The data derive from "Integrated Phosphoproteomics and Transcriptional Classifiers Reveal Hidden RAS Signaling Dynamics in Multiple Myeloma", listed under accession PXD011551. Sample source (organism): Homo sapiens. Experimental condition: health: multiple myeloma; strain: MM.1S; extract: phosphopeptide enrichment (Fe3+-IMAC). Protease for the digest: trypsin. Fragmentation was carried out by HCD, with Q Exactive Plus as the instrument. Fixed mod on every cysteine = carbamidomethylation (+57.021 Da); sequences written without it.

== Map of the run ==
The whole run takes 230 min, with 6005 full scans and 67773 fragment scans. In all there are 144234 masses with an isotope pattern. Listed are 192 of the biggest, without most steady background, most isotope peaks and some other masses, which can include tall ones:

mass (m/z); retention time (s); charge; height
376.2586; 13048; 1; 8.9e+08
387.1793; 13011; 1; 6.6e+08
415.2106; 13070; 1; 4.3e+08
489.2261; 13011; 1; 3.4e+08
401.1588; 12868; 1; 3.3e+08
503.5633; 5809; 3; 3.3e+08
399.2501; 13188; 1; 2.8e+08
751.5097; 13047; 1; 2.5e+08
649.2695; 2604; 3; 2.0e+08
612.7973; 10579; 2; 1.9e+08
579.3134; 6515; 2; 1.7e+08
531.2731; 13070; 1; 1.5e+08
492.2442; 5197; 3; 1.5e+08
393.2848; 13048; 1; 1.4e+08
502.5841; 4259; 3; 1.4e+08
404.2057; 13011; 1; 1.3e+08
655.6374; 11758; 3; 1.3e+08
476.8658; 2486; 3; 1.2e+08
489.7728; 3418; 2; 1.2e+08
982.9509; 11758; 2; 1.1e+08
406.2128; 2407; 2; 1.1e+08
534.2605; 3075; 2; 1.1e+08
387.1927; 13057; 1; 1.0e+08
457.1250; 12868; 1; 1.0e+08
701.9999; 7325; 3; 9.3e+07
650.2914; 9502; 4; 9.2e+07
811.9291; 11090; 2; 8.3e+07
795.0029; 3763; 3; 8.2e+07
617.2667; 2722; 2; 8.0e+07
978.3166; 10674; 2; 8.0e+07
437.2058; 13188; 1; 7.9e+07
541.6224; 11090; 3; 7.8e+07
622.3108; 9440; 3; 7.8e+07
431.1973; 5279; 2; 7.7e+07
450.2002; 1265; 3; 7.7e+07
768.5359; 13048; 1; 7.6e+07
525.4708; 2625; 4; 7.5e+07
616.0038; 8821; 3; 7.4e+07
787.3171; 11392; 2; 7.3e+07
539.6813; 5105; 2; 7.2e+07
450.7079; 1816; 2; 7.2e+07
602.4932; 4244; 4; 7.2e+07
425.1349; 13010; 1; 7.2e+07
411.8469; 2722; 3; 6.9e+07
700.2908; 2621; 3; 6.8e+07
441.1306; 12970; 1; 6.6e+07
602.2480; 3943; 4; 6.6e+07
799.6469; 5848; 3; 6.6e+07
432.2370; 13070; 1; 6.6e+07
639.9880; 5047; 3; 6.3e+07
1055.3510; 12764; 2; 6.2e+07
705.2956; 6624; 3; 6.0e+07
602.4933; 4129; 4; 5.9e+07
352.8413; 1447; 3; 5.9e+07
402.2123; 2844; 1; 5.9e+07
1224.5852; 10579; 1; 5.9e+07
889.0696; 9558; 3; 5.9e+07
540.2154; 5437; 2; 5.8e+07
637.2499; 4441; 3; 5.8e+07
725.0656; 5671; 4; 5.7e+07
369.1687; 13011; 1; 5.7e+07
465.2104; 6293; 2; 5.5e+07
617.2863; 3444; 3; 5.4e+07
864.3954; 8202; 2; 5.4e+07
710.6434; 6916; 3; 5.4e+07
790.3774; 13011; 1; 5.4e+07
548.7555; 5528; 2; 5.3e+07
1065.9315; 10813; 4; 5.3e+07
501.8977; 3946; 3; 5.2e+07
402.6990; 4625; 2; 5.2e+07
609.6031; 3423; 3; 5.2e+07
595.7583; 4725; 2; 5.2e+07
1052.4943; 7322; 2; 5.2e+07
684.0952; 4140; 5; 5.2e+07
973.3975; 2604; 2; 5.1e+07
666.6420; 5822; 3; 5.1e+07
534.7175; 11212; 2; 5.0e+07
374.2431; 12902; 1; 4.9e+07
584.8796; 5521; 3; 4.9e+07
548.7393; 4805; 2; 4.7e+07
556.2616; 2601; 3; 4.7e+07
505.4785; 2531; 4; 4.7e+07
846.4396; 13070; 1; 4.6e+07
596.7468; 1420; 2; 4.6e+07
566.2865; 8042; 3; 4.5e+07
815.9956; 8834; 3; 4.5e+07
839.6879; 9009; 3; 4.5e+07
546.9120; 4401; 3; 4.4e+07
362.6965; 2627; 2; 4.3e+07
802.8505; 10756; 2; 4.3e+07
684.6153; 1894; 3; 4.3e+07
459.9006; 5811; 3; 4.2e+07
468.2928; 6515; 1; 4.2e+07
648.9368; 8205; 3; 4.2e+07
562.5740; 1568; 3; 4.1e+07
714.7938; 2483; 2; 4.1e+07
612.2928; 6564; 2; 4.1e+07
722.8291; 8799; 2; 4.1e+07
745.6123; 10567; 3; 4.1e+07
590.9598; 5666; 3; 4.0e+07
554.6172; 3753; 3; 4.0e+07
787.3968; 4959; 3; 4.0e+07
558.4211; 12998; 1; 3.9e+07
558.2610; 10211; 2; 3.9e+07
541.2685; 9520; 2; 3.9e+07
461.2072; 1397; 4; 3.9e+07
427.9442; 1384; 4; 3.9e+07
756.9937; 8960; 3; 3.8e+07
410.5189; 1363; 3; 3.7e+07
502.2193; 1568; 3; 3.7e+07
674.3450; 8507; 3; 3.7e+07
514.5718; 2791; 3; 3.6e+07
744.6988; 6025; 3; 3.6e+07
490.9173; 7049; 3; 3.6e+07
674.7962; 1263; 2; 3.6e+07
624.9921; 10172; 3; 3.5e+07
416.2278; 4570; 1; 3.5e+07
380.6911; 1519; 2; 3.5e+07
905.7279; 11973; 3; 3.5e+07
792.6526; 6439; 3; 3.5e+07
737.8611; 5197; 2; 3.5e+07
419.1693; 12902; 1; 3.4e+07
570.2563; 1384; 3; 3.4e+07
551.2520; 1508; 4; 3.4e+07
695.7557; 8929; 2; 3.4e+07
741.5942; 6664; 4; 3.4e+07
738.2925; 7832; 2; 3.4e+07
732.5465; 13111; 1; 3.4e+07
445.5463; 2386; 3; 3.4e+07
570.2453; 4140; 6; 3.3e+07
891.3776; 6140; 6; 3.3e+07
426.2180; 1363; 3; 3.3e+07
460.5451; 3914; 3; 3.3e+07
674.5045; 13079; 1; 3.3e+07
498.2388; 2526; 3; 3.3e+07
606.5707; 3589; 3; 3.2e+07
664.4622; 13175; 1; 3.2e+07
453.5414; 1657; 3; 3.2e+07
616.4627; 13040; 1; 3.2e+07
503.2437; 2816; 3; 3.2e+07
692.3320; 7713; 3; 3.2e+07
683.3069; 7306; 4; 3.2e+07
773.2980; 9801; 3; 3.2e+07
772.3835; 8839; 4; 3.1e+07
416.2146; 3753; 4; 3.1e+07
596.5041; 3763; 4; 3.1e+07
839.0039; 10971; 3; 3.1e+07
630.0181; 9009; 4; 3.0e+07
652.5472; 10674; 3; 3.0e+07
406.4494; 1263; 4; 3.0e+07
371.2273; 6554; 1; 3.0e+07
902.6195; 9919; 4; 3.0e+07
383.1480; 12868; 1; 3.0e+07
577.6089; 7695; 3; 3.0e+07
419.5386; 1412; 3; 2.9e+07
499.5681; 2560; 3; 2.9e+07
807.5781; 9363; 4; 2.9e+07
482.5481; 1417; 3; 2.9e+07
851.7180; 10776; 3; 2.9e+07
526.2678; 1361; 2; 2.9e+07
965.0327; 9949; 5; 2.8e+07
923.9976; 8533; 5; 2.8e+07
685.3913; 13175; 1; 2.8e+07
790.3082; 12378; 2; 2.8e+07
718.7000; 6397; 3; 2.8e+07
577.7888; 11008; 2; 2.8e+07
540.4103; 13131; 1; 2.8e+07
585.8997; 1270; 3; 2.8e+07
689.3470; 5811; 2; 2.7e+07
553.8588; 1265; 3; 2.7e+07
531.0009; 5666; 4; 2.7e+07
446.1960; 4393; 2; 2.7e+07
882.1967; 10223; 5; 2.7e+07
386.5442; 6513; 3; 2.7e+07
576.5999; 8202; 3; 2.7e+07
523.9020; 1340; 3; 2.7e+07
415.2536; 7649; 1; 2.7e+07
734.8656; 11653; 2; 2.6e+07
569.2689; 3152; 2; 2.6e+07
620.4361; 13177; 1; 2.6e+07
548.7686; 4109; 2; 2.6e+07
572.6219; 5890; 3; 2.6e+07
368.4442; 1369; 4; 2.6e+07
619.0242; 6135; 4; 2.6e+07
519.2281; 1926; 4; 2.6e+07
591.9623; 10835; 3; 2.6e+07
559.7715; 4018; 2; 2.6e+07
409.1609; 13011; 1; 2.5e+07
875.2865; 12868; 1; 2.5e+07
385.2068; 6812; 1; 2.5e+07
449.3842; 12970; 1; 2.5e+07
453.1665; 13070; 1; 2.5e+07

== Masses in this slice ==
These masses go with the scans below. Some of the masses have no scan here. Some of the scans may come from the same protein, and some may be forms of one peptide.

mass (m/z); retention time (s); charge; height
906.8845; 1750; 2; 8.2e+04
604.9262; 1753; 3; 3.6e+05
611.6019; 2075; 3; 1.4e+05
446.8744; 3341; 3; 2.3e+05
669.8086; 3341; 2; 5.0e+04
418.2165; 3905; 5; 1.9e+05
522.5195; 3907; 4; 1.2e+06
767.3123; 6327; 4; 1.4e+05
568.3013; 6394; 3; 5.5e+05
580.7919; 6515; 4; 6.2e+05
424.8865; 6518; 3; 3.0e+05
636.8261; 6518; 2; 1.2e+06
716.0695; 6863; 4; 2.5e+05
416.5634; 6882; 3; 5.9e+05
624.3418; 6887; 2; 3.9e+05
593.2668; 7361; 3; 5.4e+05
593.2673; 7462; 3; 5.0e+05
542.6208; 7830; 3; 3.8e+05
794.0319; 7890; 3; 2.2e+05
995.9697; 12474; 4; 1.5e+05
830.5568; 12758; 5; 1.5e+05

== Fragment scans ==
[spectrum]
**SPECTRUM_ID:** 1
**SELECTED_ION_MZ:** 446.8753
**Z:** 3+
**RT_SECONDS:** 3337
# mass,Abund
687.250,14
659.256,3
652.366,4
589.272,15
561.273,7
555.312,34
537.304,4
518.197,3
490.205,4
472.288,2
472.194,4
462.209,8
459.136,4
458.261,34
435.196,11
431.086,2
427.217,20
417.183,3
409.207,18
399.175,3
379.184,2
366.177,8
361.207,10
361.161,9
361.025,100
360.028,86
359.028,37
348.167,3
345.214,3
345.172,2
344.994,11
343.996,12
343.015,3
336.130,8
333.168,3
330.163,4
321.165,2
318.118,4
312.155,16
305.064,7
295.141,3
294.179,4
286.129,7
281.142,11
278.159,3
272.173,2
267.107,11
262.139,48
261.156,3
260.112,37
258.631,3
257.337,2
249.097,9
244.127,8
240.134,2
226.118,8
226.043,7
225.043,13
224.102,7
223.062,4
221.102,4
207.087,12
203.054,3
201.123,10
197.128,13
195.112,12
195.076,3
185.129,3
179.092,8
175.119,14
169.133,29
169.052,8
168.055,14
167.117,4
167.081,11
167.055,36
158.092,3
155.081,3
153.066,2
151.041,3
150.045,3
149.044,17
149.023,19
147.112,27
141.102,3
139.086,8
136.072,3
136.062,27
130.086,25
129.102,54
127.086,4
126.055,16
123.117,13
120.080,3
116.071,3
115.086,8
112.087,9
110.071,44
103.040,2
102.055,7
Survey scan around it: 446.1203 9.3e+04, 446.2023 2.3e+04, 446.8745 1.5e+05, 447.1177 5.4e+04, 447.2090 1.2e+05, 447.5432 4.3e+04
Match: VEHS[Phospho]PGPPPVDK, 0.99
From: YY1-associated protein 1 (YY1AP1, Q9H869)
Assigned peaks: 102.06 = immonium E, 110.07 = immonium H, 129.10 = y1-H2O, 130.09 = y1-NH3, 147.11 = y1, 201.12 = a2, 244.13 = y2-H2O, 262.14 = y2, 278.16 = y5++, 294.18 = int(PPV), 295.14 = b6-H3PO4++, 312.16 = int(PVD), 348.17 = b3-H2O, 361.21 = y3, 366.18 = b3, 409.21 = int(PPVD), 435.20 = b4-H3PO4, 458.26 = y4, 459.14 = int(HS[Phospho]PG), 537.30 = y5-H2O, 555.31 = y5, 589.27 = b6-H3PO4, 652.37 = y6, 659.26 = a6, 687.25 = b6

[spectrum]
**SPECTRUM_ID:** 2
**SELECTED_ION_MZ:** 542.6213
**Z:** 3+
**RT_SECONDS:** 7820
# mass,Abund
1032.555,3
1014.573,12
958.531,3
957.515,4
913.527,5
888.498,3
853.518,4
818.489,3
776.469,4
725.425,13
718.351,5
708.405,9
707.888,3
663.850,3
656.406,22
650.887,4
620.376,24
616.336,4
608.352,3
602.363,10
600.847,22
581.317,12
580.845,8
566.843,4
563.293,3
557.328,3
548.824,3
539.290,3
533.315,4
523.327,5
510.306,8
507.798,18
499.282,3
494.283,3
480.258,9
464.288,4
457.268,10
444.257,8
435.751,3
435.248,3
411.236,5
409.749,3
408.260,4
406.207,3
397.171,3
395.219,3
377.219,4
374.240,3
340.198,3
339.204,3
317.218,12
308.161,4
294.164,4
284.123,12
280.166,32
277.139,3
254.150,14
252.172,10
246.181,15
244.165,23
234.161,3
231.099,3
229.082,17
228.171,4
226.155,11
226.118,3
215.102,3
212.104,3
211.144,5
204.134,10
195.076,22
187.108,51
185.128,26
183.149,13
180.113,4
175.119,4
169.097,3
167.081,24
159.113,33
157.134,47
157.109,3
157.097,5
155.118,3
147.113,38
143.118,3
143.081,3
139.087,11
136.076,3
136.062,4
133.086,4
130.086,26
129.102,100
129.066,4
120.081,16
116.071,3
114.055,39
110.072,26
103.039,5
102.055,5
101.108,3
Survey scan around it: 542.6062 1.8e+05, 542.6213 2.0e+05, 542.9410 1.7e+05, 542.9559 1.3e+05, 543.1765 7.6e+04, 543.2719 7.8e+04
Match: IAIS[Phospho]PLKS[Phospho]PNKAVK, 0.99
From: Protein lin-54 homolog (LIN54, Q6MZP7)
Assigned peaks: 101.11 = immonium K, 129.10 = y1-H2O, 130.09 = y1-NH3, 147.11 = y1, 157.13 = a2, 159.11 = y3++, 185.13 = b2, 228.17 = y2-H2O, 246.18 = y2, 317.22 = y3, 340.20 = int(PNK), 411.24 = int(PNKA), 464.29 = b5-H3PO4, 510.31 = int(PNKAV), 581.32 = y10++, 656.41 = y6, 707.89 = y13-H3PO4++, 725.43 = y7-H3PO4, 853.52 = y8-H3PO4

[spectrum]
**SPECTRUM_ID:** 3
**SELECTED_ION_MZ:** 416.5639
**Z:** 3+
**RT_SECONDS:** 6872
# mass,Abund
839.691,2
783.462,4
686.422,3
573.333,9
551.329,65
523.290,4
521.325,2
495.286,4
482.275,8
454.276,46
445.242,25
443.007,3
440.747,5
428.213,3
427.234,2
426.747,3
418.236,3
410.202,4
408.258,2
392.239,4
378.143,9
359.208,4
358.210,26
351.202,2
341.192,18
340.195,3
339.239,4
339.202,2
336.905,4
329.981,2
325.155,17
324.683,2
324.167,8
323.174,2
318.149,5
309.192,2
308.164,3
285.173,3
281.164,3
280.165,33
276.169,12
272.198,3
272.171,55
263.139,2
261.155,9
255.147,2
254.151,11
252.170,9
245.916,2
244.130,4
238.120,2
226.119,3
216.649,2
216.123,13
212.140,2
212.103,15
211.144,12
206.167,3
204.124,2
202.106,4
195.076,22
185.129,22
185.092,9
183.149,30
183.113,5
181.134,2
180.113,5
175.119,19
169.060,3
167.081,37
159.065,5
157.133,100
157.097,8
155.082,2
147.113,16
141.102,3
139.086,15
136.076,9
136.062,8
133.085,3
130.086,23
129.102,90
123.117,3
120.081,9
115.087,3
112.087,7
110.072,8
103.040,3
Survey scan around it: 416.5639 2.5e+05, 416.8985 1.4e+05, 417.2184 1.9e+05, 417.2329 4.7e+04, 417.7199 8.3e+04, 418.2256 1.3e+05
Compared with scan 2, this peptide measures about 378.17 Da lighter. Recurring here: that scan's b2 and y1. Moved by the same mass, divided by the ion's charge: that scan's y10++ to 392.24 (y7++ here).
Match: IAIS[Phospho]PLKSPNK, 0.99
From: Protein lin-54 homolog (LIN54, Q6MZP7)
Assigned peaks: 129.10 = y1-H2O, 130.09 = y1-NH3, 147.11 = y1, 157.13 = a2, 185.13 = b2, 244.13 = y2-NH3, 261.16 = y2, 339.24 = int(PLK), 340.20 = y3-H2O, 358.21 = y3, 378.14 = int(IS[Phospho]P), 392.24 = y7++, 426.75 = y8-H3PO4++, 427.23 = y4-H2O, 428.21 = y4-NH3, 445.24 = y4, 573.33 = y5, 686.42 = y6, 783.46 = y7

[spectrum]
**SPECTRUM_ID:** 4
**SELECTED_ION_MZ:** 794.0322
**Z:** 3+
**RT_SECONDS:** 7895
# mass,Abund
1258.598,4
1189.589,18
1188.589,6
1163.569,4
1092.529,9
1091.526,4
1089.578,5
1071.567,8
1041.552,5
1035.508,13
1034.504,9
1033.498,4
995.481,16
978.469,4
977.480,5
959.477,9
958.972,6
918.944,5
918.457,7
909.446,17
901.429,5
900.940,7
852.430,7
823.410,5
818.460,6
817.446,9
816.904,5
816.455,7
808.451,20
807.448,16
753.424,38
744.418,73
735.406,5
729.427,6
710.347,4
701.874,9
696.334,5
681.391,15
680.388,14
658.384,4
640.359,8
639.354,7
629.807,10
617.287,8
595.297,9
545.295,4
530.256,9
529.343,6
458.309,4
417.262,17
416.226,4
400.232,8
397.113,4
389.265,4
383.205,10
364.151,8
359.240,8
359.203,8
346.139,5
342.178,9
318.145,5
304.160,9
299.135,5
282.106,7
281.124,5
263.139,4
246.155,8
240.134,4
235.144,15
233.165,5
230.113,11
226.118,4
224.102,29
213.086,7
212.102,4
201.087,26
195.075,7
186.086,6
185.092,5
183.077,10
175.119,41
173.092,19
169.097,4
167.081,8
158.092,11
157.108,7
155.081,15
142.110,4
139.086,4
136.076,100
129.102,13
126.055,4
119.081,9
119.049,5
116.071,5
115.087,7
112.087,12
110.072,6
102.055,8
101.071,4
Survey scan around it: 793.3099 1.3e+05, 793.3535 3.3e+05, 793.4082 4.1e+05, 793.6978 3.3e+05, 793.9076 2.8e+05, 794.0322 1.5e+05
Match: EAYVNANQARVS[Phospho]PSTSYTPSR as its M+2 isotope, 0.60
From: Mini-chromosome maintenance complex-binding protein (MCMBP, Q9BTE3), if the peptide is right
Assigned peaks: 101.07 = immonium Q, 102.06 = a1, 112.09 = immonium R-NH3, 136.08 = immonium Y, 157.11 = y1-H2O, 158.09 = y1-NH3, 173.09 = a2, 175.12 = y1, 183.08 = b2-H2O, 201.09 = b2, 342.18 = y3-NH3, 346.14 = b3-H2O, 359.20 = y3, 364.15 = b3, 710.35 = y6, 816.90 = y15-H3PO4++, 852.43 = y16-H3PO4++, 909.45 = y17-H3PO4++, 995.48 = y9, 1163.57 = y11-H3PO4

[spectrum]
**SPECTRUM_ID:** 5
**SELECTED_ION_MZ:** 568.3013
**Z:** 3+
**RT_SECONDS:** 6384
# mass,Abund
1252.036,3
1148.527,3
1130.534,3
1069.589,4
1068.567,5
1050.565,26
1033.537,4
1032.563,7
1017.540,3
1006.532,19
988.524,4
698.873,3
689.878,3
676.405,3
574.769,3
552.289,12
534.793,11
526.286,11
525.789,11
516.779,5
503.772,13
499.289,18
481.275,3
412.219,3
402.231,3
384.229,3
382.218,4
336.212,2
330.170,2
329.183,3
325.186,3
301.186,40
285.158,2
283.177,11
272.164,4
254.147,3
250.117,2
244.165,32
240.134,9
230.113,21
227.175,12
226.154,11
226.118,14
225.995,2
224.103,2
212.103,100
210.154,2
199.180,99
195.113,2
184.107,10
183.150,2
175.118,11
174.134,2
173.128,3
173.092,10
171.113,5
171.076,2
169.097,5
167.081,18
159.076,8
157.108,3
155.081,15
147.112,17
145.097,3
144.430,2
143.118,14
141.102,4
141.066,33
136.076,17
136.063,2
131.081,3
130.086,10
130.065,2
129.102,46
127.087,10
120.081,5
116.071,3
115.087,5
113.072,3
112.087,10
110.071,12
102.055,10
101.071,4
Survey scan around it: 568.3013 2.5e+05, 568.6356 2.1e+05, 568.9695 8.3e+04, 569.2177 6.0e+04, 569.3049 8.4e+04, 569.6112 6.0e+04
Match: LIGTAVPQRTS[Phospho]PTGPK, 0.80; else LIGTAVPQRT[Phospho]SPTGPK, 0.10
Same sequence; the site is what is uncertain.
From: Microtubule-associated protein RP/EB family member 3 (MAPRE3, Q9UPY8)
Assigned peaks (first sequence): 101.07 = immonium Q, 112.09 = immonium R-NH3, 129.10 = y1-H2O, 130.09 = y1-NH3, 147.11 = y1, 199.18 = a2, 212.10 = int(GTA-H2O), 226.15 = y2-H2O, 227.18 = b2, 230.11 = int(GTA), 244.17 = y2, 283.18 = y3-H2O, 301.19 = y3, 325.19 = int(VPQ), 329.18 = int(GTAV), 382.22 = int(PQR), 384.23 = y4-H2O, 402.23 = y4, 481.28 = y5-H2O, 499.29 = y5, 525.79 = y10-H3PO4++, 526.29 = y10-H3PO4++ M+1, 574.77 = y10++, 689.88 = y14-H3PO4++, 1050.57 = y10-H3PO4, 1130.53 = y10-H2O, 1148.53 = y10

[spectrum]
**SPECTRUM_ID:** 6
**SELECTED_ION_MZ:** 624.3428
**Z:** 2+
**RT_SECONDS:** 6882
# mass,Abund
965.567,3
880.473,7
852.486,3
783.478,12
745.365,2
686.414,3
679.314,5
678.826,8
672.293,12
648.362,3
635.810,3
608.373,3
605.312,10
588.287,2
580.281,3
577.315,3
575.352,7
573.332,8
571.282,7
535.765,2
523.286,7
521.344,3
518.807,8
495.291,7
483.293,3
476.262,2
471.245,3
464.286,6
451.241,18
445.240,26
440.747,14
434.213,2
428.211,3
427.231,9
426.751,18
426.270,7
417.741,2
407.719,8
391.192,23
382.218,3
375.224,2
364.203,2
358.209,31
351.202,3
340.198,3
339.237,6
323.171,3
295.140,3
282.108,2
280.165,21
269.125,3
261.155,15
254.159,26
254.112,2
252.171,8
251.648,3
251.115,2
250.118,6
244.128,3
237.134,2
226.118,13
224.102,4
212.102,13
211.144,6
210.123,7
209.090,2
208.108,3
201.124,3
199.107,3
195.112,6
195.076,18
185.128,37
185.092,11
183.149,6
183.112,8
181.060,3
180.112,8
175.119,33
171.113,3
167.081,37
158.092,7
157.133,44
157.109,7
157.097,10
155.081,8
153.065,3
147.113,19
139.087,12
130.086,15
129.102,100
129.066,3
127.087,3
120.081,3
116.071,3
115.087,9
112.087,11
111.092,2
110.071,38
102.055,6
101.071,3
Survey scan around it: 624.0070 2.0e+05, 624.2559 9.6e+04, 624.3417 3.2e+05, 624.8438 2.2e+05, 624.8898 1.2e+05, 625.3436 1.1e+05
The same neutral mass as scan 3, at another charge and at about the same time. Recurring here: that scan's b2, y1, y2, y3, y4, y5, y6 and y7.
Match: IAIS[Phospho]PLKSPNK, 0.99
From: Protein lin-54 homolog (LIN54, Q6MZP7)
Assigned peaks: 129.10 = y1-H2O, 130.09 = y1-NH3, 147.11 = y1, 157.13 = a2, 185.13 = b2, 244.13 = y2-NH3, 261.16 = y2, 339.24 = int(PLK), 340.20 = y3-H2O, 358.21 = y3, 426.27 = int(PLKS), 426.75 = y8-H3PO4++, 427.23 = y4-H2O, 428.21 = y4-NH3, 445.24 = y4, 464.29 = b5-H3PO4, 483.29 = y9-H3PO4++, 518.81 = y10-H3PO4++, 573.33 = y5, 575.35 = p-H3PO4++, 686.41 = y6, 783.48 = y7, 852.49 = y8-H3PO4, 965.57 = y9-H3PO4

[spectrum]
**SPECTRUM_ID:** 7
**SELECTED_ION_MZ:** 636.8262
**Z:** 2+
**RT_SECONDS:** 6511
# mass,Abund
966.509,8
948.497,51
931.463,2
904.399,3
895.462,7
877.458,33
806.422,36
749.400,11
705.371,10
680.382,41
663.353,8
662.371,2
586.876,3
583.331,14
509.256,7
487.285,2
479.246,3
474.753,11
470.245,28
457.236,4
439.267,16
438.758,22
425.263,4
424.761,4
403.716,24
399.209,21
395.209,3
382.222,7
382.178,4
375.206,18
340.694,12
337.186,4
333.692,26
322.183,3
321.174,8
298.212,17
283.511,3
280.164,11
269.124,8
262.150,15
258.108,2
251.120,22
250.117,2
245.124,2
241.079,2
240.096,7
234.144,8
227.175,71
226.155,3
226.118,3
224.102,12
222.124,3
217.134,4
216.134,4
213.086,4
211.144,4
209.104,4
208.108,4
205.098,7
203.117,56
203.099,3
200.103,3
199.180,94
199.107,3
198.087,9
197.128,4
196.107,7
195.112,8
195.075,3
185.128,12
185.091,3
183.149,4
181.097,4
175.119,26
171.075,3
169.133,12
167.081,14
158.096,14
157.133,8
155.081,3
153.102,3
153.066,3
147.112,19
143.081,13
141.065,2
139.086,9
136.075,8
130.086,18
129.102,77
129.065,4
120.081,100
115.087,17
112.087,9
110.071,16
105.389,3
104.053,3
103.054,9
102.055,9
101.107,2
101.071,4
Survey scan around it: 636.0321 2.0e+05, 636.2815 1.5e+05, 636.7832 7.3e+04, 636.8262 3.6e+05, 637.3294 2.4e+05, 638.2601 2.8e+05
Match: LLAAGS[Phospho]PLAHSR, 0.99
From: Palmitoyltransferase ZDHHC14 (ZDHHC14, Q8IZN3)
Assigned peaks: 101.07 = int(AG-CO), 110.07 = immonium H, 112.09 = immonium R-NH3, 115.09 = int(AA-CO), 129.07 = int(AG), 143.08 = int(AA), 157.13 = int(LA-CO), 175.12 = y1, 183.15 = int(PL-CO), 185.13 = int(LA), 199.18 = a2, 200.10 = int(AAG), 209.10 = int(AH), 211.14 = int(PL), 227.18 = b2, 245.12 = y2-NH3, 262.15 = y2, 298.21 = b3, 340.69 = y6++, 375.21 = y7-H3PO4++, 382.18 = y3-NH3, 399.21 = y3, 403.72 = y8-H3PO4++, 470.25 = y4, 474.75 = y10-H3PO4++, 583.33 = y5, 662.37 = y6-H2O, 663.35 = y6-NH3, 680.38 = y6, 749.40 = y7-H3PO4, 806.42 = y8-H3PO4, 877.46 = y9-H3PO4, 904.40 = y8, 948.50 = y10-H3PO4

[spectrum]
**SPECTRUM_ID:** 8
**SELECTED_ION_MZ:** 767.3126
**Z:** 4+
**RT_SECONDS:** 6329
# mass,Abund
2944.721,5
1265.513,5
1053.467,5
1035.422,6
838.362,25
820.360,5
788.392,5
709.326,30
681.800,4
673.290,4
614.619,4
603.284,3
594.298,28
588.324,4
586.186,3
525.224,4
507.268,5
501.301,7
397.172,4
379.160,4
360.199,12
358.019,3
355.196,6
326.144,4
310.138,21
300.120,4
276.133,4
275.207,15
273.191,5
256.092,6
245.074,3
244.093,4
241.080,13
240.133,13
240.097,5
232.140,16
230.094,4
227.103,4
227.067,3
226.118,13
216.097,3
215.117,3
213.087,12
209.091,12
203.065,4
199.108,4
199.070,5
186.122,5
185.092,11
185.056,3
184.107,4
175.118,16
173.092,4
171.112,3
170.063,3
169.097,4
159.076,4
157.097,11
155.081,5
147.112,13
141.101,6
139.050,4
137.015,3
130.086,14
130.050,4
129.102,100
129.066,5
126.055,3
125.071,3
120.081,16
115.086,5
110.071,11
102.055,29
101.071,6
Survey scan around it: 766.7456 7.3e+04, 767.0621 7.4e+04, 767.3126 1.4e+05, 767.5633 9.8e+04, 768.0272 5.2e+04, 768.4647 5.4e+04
Match: NKGTSDSSSGNVSEGES[Phospho]PPDSQEDSFQGR as its M+1 isotope, 0.65; else NKGTSDSSSGNVS[Phospho]EGESPPDSQEDSFQGR as its M+1 isotope, 0.20
Same sequence; the site is what is uncertain.
From: PHD finger protein 10 (PHF10, Q8WUB8)
Assigned peaks (first sequence): 101.07 = immonium Q, 102.06 = immonium E, 120.08 = immonium F, 175.12 = y1, 215.12 = y2-NH3, 226.12 = b2-NH3, 232.14 = y2, 300.12 = int(PDS), 310.14 = int(PPD), 360.20 = y3, 397.17 = int(PPDS), 507.27 = y4, 594.30 = y5, 603.28 = b6, 673.29 = b7-NH3, 681.80 = y12++, 709.33 = y6, 820.36 = y7-H2O, 838.36 = y7, 1035.42 = b11, 1053.47 = y9

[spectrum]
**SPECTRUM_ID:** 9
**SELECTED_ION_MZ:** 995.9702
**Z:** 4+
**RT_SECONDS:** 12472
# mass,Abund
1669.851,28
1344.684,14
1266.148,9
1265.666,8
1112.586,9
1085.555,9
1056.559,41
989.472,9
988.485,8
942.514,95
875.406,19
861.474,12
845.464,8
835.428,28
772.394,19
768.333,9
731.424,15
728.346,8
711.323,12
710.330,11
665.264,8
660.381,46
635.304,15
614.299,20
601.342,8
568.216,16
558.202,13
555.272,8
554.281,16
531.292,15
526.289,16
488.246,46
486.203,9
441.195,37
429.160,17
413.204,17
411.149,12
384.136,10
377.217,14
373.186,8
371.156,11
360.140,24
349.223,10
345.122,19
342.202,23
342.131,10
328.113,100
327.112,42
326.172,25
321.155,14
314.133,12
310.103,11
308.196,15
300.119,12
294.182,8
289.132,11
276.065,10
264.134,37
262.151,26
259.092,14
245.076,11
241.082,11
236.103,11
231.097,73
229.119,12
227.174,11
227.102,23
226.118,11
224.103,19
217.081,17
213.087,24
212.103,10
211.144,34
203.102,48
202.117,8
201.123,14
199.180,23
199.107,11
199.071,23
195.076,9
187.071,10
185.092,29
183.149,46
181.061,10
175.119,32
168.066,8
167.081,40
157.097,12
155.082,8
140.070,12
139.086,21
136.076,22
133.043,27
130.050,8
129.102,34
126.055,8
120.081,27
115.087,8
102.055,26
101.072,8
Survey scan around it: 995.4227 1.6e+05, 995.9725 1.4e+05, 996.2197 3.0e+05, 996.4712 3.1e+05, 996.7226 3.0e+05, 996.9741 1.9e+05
Match: TEESEPLPSCPGS[Phospho]PPLPDDLLPLDCKNPNAPFQIR, 0.45; else TEES[Phospho]EPLPSCPGSPPLPDDLLPLDCKNPNAPFQIR, 0.25; else TEESEPLPS[Phospho]CPGSPPLPDDLLPLDCKNPNAPFQIR, 0.20
Same sequence; the site is what is uncertain.
From: STAGA complex 65 subunit gamma (SUPT7L, O94864)
Assigned peaks (first sequence): 101.07 = immonium Q, 102.06 = immonium E, 120.08 = immonium F, 133.04 = immonium C(cam), 175.12 = y1, 203.10 = a2, 213.09 = b2-H2O, 231.10 = b2, 308.20 = int(PLP), 314.13 = int(SEP), 326.17 = int(LPD), 327.11 = int(PSC-H2O), 328.11 = int(PDD), 342.13 = b3-H2O, 342.20 = int(DLL), 345.12 = int(PSC), 360.14 = b3, 373.19 = int(PFQ), 429.16 = b4-H2O, 441.20 = int(LPDD), 486.20 = int(PLDC), 554.28 = int(PDDLL), 558.20 = b5-H2O, 614.30 = int(PLDCK), 635.30 = int(PPLPDD), 660.38 = y5, 731.42 = y6, 835.43 = y14++, 845.46 = y7, 942.51 = y8, 1056.56 = y9, 1265.67 = y22++, 1344.68 = y11, 1669.85 = y14

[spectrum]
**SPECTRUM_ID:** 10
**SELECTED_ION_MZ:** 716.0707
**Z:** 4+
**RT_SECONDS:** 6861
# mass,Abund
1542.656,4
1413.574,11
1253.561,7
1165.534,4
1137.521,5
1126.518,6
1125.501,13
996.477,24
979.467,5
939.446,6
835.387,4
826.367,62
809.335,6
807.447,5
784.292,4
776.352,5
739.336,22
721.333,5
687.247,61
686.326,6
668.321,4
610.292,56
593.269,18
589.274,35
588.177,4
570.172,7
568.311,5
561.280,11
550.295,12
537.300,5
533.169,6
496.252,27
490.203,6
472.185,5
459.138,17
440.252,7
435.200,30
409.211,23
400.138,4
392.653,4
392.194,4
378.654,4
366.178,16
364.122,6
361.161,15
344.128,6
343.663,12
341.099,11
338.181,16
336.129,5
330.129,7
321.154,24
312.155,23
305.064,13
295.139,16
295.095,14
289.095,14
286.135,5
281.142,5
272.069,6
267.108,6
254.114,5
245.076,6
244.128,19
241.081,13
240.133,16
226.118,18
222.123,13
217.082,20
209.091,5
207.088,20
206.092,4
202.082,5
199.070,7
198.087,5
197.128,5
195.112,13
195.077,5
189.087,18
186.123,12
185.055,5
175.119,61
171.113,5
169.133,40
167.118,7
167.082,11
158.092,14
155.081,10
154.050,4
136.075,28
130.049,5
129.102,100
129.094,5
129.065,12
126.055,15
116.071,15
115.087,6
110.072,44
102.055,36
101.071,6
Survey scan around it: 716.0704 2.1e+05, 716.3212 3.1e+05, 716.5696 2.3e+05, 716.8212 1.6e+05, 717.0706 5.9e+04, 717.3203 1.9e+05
Match: VEHS[Phospho]PGPPPVDKQCQEGLSENSAYR, 0.99
From: YY1-associated protein 1 (YY1AP1, Q9H869)
Assigned peaks: 101.07 = immonium Q, 102.06 = immonium E, 110.07 = immonium H, 136.08 = immonium Y, 155.08 = int(PG), 158.09 = y1-NH3, 167.12 = int(PP-CO), 169.13 = int(PV-CO), 171.11 = int(GL), 175.12 = y1, 189.09 = int(SE-CO), 195.11 = int(PP), 197.13 = int(PV), 199.07 = int(SE-H2O), 202.08 = int(NS), 217.08 = int(SE), 244.13 = int(DK), 267.11 = int(EH), 289.10 = int(QC), 295.14 = b6-H3PO4++, 305.06 = int(HS[Phospho]), 312.16 = int(PVD), 321.15 = y2-NH3, 338.18 = y2, 343.66 = b7-H3PO4++, 344.13 = b6++, 361.16 = y6-H2O++, 366.18 = b3, 392.19 = y3-NH3, 392.65 = b7++, 435.20 = b4-H3PO4, 440.25 = int(PVDK), 459.14 = int(HS[Phospho]PG), 496.25 = y4, 533.17 = b4, 537.30 = int(PPVDK), 568.31 = int(PVDKQ), 589.27 = b6-H3PO4, 593.27 = y5-NH3, 610.29 = y5, 686.33 = b7-H3PO4, 687.25 = b6, 721.33 = y6-H2O, 739.34 = y6, 784.29 = b7, 809.34 = y7-NH3, 826.37 = y7, 835.39 = y14++, 939.45 = y8, 996.48 = y9, 1125.50 = y10, 1253.56 = y11

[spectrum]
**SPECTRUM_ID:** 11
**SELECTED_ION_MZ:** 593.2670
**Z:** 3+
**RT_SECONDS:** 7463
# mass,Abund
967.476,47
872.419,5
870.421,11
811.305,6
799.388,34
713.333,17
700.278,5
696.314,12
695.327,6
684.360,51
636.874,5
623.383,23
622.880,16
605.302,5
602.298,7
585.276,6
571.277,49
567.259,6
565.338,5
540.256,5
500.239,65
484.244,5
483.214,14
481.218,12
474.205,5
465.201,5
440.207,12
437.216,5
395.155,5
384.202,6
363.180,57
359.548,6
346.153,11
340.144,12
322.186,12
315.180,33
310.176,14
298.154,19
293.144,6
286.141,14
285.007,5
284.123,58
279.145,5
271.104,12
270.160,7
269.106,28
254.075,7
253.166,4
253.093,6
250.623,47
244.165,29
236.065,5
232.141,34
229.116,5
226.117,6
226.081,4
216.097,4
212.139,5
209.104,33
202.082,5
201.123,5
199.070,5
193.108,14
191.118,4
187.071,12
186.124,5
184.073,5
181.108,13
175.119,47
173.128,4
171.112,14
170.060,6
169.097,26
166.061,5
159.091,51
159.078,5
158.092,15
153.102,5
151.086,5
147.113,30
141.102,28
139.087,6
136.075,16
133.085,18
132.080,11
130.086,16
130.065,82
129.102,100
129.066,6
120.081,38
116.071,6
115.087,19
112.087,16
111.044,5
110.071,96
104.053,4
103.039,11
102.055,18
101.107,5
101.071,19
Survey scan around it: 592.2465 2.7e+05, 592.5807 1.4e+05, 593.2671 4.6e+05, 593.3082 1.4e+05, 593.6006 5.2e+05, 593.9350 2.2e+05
Match: KWS[Phospho]NSQPADLAHMGR, 0.65; else KWSNS[Phospho]QPADLAHMGR, 0.35
Same sequence; the site is what is uncertain.
From: SH2 domain-containing protein 3A (SH2D3A, Q9BRG2)
Assigned peaks (first sequence): 101.07 = immonium Q, 101.11 = a1, 104.05 = immonium M, 110.07 = immonium H, 112.09 = immonium R-NH3, 141.10 = int(PA-CO), 158.09 = b2++, 159.09 = immonium W, 169.10 = int(PA), 175.12 = y1, 181.11 = int(AH-CO), 184.07 = int(NS-H2O), 187.07 = int(AD), 201.12 = int(DL-CO), 202.08 = int(NS), 209.10 = int(AH), 216.10 = int(SQ), 226.12 = int(QP), 229.12 = int(DL), 232.14 = y2, 250.62 = y4++, 269.11 = int(HM), 284.12 = int(PAD), 286.14 = y5++, 293.14 = b5-H3PO4++, 298.15 = b2-NH3, 315.18 = b2, 322.19 = int(LAH), 340.14 = int(AHM), 346.15 = y3-NH3, 363.18 = y3, 384.20 = b3-H3PO4, 437.22 = int(DLAH), 483.21 = y4-NH3, 484.24 = y9++, 500.24 = y4, 571.28 = y5, 585.28 = b5-H3PO4, 605.30 = int(PADLAH), 684.36 = y6, 713.33 = b6-H3PO4, 799.39 = y7, 811.31 = b6, 870.42 = y8, 967.48 = y9

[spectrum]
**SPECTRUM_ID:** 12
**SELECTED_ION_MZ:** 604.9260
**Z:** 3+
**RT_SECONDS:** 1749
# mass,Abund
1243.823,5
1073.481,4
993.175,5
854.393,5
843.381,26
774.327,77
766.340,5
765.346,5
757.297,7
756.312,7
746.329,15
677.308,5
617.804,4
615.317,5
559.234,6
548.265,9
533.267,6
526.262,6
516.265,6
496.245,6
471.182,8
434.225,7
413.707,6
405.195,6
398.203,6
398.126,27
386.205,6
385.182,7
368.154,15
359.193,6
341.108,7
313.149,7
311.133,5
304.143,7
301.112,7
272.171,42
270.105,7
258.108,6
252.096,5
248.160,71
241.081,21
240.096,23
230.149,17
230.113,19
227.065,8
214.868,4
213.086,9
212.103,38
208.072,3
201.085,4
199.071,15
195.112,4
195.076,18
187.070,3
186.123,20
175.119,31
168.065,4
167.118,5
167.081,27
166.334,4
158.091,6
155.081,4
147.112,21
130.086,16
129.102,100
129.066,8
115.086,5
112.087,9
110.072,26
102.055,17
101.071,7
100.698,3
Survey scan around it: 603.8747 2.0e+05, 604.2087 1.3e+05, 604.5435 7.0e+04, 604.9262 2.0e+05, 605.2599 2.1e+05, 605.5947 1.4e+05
Match: QEAGKEGTAPS[Phospho]ENGETK, 0.98
From: High mobility group nucleosome-binding domain-containing protein 3 (HMGN3, Q15651)
Assigned peaks: 101.07 = a1, 102.06 = immonium E, 129.10 = y1-H2O, 130.09 = y1-NH3, 147.11 = y1, 230.11 = a2, 230.15 = y2-H2O, 240.10 = b2-H2O, 241.08 = b2-NH3, 248.16 = y2, 258.11 = b2, 301.11 = int(ENG), 311.13 = b3-H2O, 313.15 = b6-H2O++, 359.19 = y3-H2O, 368.15 = b4-H2O, 386.21 = int(EAGK), 434.23 = y4, 471.18 = y8++, 548.27 = y5, 677.31 = y6, 746.33 = y7-H3PO4, 843.38 = y8-H3PO4, 854.39 = b9-H2O

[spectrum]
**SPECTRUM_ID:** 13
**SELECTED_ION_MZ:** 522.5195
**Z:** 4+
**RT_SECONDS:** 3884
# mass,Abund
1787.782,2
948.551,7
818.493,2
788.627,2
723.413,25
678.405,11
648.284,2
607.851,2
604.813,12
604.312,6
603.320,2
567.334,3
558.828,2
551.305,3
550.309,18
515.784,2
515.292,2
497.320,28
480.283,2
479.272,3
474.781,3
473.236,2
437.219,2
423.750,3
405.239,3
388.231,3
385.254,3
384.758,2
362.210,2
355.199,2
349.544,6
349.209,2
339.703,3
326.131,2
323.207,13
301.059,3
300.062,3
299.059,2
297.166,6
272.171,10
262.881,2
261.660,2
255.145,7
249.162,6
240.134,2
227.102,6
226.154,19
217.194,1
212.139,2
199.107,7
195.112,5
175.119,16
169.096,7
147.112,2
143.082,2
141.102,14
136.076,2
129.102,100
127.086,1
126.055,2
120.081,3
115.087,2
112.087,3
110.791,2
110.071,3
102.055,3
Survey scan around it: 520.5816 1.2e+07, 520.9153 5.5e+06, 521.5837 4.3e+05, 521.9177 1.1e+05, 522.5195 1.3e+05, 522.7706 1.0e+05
Match: S[Phospho]ARLS[Phospho]AKPAPPKPEPKPR, 0.99
From: High mobility group nucleosome-binding domain-containing protein 3 (HMGN3, Q15651)
Assigned peaks: 102.06 = immonium E, 112.09 = immonium R-NH3, 175.12 = y1, 249.16 = y4++, 255.15 = y2-NH3, 272.17 = y2, 297.17 = b3-H3PO4, 323.21 = int(PPK), 349.21 = y9+++, 355.20 = int(KPE), 362.21 = y6++, 405.24 = y11+++, 437.22 = b8-H3PO4++, 474.78 = y8++, 497.32 = y4, 550.31 = y10-NH3++, 558.83 = y10++, 648.28 = b6-H3PO4, 723.41 = y6, 948.55 = y8

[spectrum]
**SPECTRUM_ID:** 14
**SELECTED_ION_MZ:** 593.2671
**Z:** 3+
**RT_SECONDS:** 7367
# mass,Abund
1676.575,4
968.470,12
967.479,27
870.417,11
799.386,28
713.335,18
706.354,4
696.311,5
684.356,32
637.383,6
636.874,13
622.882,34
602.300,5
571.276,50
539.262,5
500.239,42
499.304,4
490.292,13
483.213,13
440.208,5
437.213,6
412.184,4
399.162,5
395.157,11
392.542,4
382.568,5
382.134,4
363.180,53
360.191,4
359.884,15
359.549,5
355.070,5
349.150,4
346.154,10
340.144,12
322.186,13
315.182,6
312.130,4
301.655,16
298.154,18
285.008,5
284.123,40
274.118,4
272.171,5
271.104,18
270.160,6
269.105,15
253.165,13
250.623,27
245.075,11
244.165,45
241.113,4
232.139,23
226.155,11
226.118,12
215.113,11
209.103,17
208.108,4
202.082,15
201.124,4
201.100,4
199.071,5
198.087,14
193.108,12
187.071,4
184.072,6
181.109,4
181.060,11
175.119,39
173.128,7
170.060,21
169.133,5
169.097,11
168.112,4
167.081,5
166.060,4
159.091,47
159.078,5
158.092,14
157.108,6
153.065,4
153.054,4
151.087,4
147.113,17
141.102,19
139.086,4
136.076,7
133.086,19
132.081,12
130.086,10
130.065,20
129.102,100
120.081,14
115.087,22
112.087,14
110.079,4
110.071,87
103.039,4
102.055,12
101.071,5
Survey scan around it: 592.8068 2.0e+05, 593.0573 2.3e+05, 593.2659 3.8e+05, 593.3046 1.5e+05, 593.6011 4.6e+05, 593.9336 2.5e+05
Match: KWS[Phospho]NSQPADLAHMGR, 0.55; else KWSNS[Phospho]QPADLAHMGR, 0.45
Same sequence; the site is what is uncertain.
From: SH2 domain-containing protein 3A (SH2D3A, Q9BRG2)
Assigned peaks (first sequence): 101.07 = immonium Q, 110.07 = immonium H, 112.09 = immonium R-NH3, 157.11 = y1-H2O, 158.09 = b2++, 159.09 = immonium W, 175.12 = y1, 215.11 = y2-NH3, 232.14 = y2, 250.62 = y4++, 284.12 = int(PAD), 298.15 = b2-NH3, 315.18 = b2, 322.19 = int(LAH), 340.14 = int(AHM), 346.15 = y3-NH3, 363.18 = y3, 412.18 = int(QPAD), 437.21 = int(DLAH), 483.21 = y4-NH3, 500.24 = y4, 539.26 = y10-H2O++, 571.28 = y5, 684.36 = y6, 713.34 = b6-H3PO4, 799.39 = y7, 870.42 = y8, 967.48 = y9

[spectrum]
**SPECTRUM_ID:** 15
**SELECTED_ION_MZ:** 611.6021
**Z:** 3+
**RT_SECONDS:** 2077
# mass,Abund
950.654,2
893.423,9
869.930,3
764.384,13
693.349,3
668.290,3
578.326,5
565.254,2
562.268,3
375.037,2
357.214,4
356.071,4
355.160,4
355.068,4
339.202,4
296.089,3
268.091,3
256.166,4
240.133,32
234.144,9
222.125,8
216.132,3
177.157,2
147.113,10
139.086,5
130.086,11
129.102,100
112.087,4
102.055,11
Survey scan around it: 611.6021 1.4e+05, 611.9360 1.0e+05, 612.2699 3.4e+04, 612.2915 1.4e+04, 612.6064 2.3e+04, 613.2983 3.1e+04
Match: EKVAS[Phospho]DTEEADRTSSK, 0.95
From: Arginine-glutamic acid dipeptide repeats protein (RERE, Q9P2R6)
Assigned peaks: 102.06 = a1, 112.09 = immonium R-NH3, 129.10 = y1-H2O, 130.09 = y1-NH3, 147.11 = y1, 216.13 = y2-H2O, 234.14 = y2, 240.13 = b2-H2O, 339.20 = b3-H2O, 357.21 = b3, 562.27 = y10++, 578.33 = y5, 693.35 = y6, 764.38 = y7, 893.42 = y8

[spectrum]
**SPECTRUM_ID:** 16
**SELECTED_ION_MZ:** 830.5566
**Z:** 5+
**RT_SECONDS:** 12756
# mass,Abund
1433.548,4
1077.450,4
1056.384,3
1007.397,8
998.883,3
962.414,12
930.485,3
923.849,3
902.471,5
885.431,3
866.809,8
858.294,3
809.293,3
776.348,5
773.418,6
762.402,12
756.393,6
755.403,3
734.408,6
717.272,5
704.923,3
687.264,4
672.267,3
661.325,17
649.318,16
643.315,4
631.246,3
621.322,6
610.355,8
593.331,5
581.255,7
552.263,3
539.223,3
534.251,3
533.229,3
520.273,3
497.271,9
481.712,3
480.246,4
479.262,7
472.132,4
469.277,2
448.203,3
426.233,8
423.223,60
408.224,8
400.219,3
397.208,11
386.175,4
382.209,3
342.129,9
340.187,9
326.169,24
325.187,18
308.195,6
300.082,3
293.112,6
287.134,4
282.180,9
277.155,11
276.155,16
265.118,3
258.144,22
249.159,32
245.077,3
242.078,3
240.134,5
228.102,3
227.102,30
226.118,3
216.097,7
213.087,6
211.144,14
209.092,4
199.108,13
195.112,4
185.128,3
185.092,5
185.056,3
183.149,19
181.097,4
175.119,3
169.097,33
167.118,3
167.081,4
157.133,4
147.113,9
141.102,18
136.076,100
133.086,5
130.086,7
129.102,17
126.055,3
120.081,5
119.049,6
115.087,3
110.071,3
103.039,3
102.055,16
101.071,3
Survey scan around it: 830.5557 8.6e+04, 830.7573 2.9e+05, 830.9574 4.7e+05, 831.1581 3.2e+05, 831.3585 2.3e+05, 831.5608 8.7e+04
Match: YLPLNTALYEPPLDPELPALDS[Phospho]DGDS[Phospho]DDGEDGRGDEK, 0.85; else YLPLNTALY[Phospho]EPPLDPELPALDSDGDS[Phospho]DDGEDGRGDEK, 0.05
Same sequence; the site is what is uncertain.
From: PHD finger protein 10 (PHF10, Q8WUB8)
Assigned peaks (first sequence): 102.06 = immonium E, 129.10 = y1-H2O, 130.09 = y1-NH3, 136.08 = immonium Y, 147.11 = y1, 249.16 = a2, 258.14 = y2-H2O, 276.16 = y2, 277.16 = b2, 282.18 = int(LPA), 287.13 = int(NTA), 308.20 = int(PPL), 325.19 = int(PLN), 326.17 = int(PLD), 340.19 = int(PEL), 342.13 = int(DPE), 386.18 = int(DGRG), 397.21 = int(PALD), 400.22 = int(LNTA), 423.22 = int(PPLD), 426.23 = int(PLNT), 448.20 = y4, 469.28 = b4-H2O, 481.71 = y9++, 497.27 = int(PLNTA), 520.27 = int(PPLDP), 539.22 = y10++, 552.26 = int(PLDPE), 610.36 = int(PLNTAL), 631.25 = y12-H3PO4++, 643.32 = y6-H2O, 649.32 = int(PPLDPE), 661.33 = y6, 717.27 = y14-H3PO4++, 755.40 = b7-H2O, 756.39 = b7-NH3, 773.42 = b7, 776.35 = y7, 962.41 = y9, 1056.38 = y20-H3PO4++, 1077.45 = y10, 1433.55 = y14-H3PO4

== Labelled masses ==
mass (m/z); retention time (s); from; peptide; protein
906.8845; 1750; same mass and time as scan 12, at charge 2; QEAGKEGTAPS[Phospho]ENGETK; HMGN3
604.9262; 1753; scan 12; QEAGKEGTAPS[Phospho]ENGETK; HMGN3
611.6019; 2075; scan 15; EKVAS[Phospho]DTEEADRTSSK; RERE
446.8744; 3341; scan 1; VEHS[Phospho]PGPPPVDK; YY1AP1
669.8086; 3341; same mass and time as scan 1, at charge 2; VEHS[Phospho]PGPPPVDK; YY1AP1
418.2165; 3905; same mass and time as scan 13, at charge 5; S[Phospho]ARLS[Phospho]AKPAPPKPEPKPR; HMGN3
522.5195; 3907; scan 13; S[Phospho]ARLS[Phospho]AKPAPPKPEPKPR; HMGN3
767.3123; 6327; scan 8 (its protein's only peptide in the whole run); NKGTSDSSSGNVSEGES[Phospho]PPDSQEDSFQGR as its M+1 isotope (site uncertain); PHF10 (rests on one peptide)
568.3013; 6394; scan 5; LIGTAVPQRTS[Phospho]PTGPK (site uncertain); MAPRE3
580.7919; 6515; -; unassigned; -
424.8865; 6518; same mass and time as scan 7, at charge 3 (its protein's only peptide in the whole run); LLAAGS[Phospho]PLAHSR; ZDHHC14 (rests on one peptide)
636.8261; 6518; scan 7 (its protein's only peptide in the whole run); LLAAGS[Phospho]PLAHSR; ZDHHC14 (rests on one peptide)
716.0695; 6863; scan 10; VEHS[Phospho]PGPPPVDKQCQEGLSENSAYR; YY1AP1
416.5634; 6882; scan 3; IAIS[Phospho]PLKSPNK; LIN54
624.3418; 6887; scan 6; IAIS[Phospho]PLKSPNK; LIN54
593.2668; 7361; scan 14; KWS[Phospho]NSQPADLAHMGR (site uncertain); SH2D3A
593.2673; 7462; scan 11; KWS[Phospho]NSQPADLAHMGR (site uncertain); SH2D3A
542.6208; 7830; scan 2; IAIS[Phospho]PLKS[Phospho]PNKAVK; LIN54
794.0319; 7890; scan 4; EAYVNANQARVS[Phospho]PSTSYTPSR as its M+2 isotope (uncertain); MCMBP, if the peptide is right
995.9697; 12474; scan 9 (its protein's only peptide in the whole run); TEESEPLPSCPGS[Phospho]PPLPDDLLPLDCKNPNAPFQIR (site uncertain); SUPT7L (rests on one peptide)
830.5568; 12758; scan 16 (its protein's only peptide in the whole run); YLPLNTALYEPPLDPELPALDS[Phospho]DGDS[Phospho]DDGEDGRGDEK (site uncertain); PHF10 (rests on one peptide)

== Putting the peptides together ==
- Scans 1 and 10: 2 peptides of YY1-associated protein 1 (YY1AP1, Q9H869). These scans cover residues 721-745 of its 796 residues.
- Scans 2, 3 and 6: 2 peptides of Protein lin-54 homolog (LIN54, Q6MZP7). These scans cover residues 307-320 of its 749 residues.
- Scans 8 and 16: 2 peptides of PHD finger protein 10 (PHF10, Q8WUB8). These scans cover residues 276-312 and 315-343 of its 498 residues.
- Scans 12 and 13: 2 peptides of High mobility group nucleosome-binding domain-containing protein 3 (HMGN3, Q15651). These scans cover residues 27-44 and 68-84 of its 99 residues.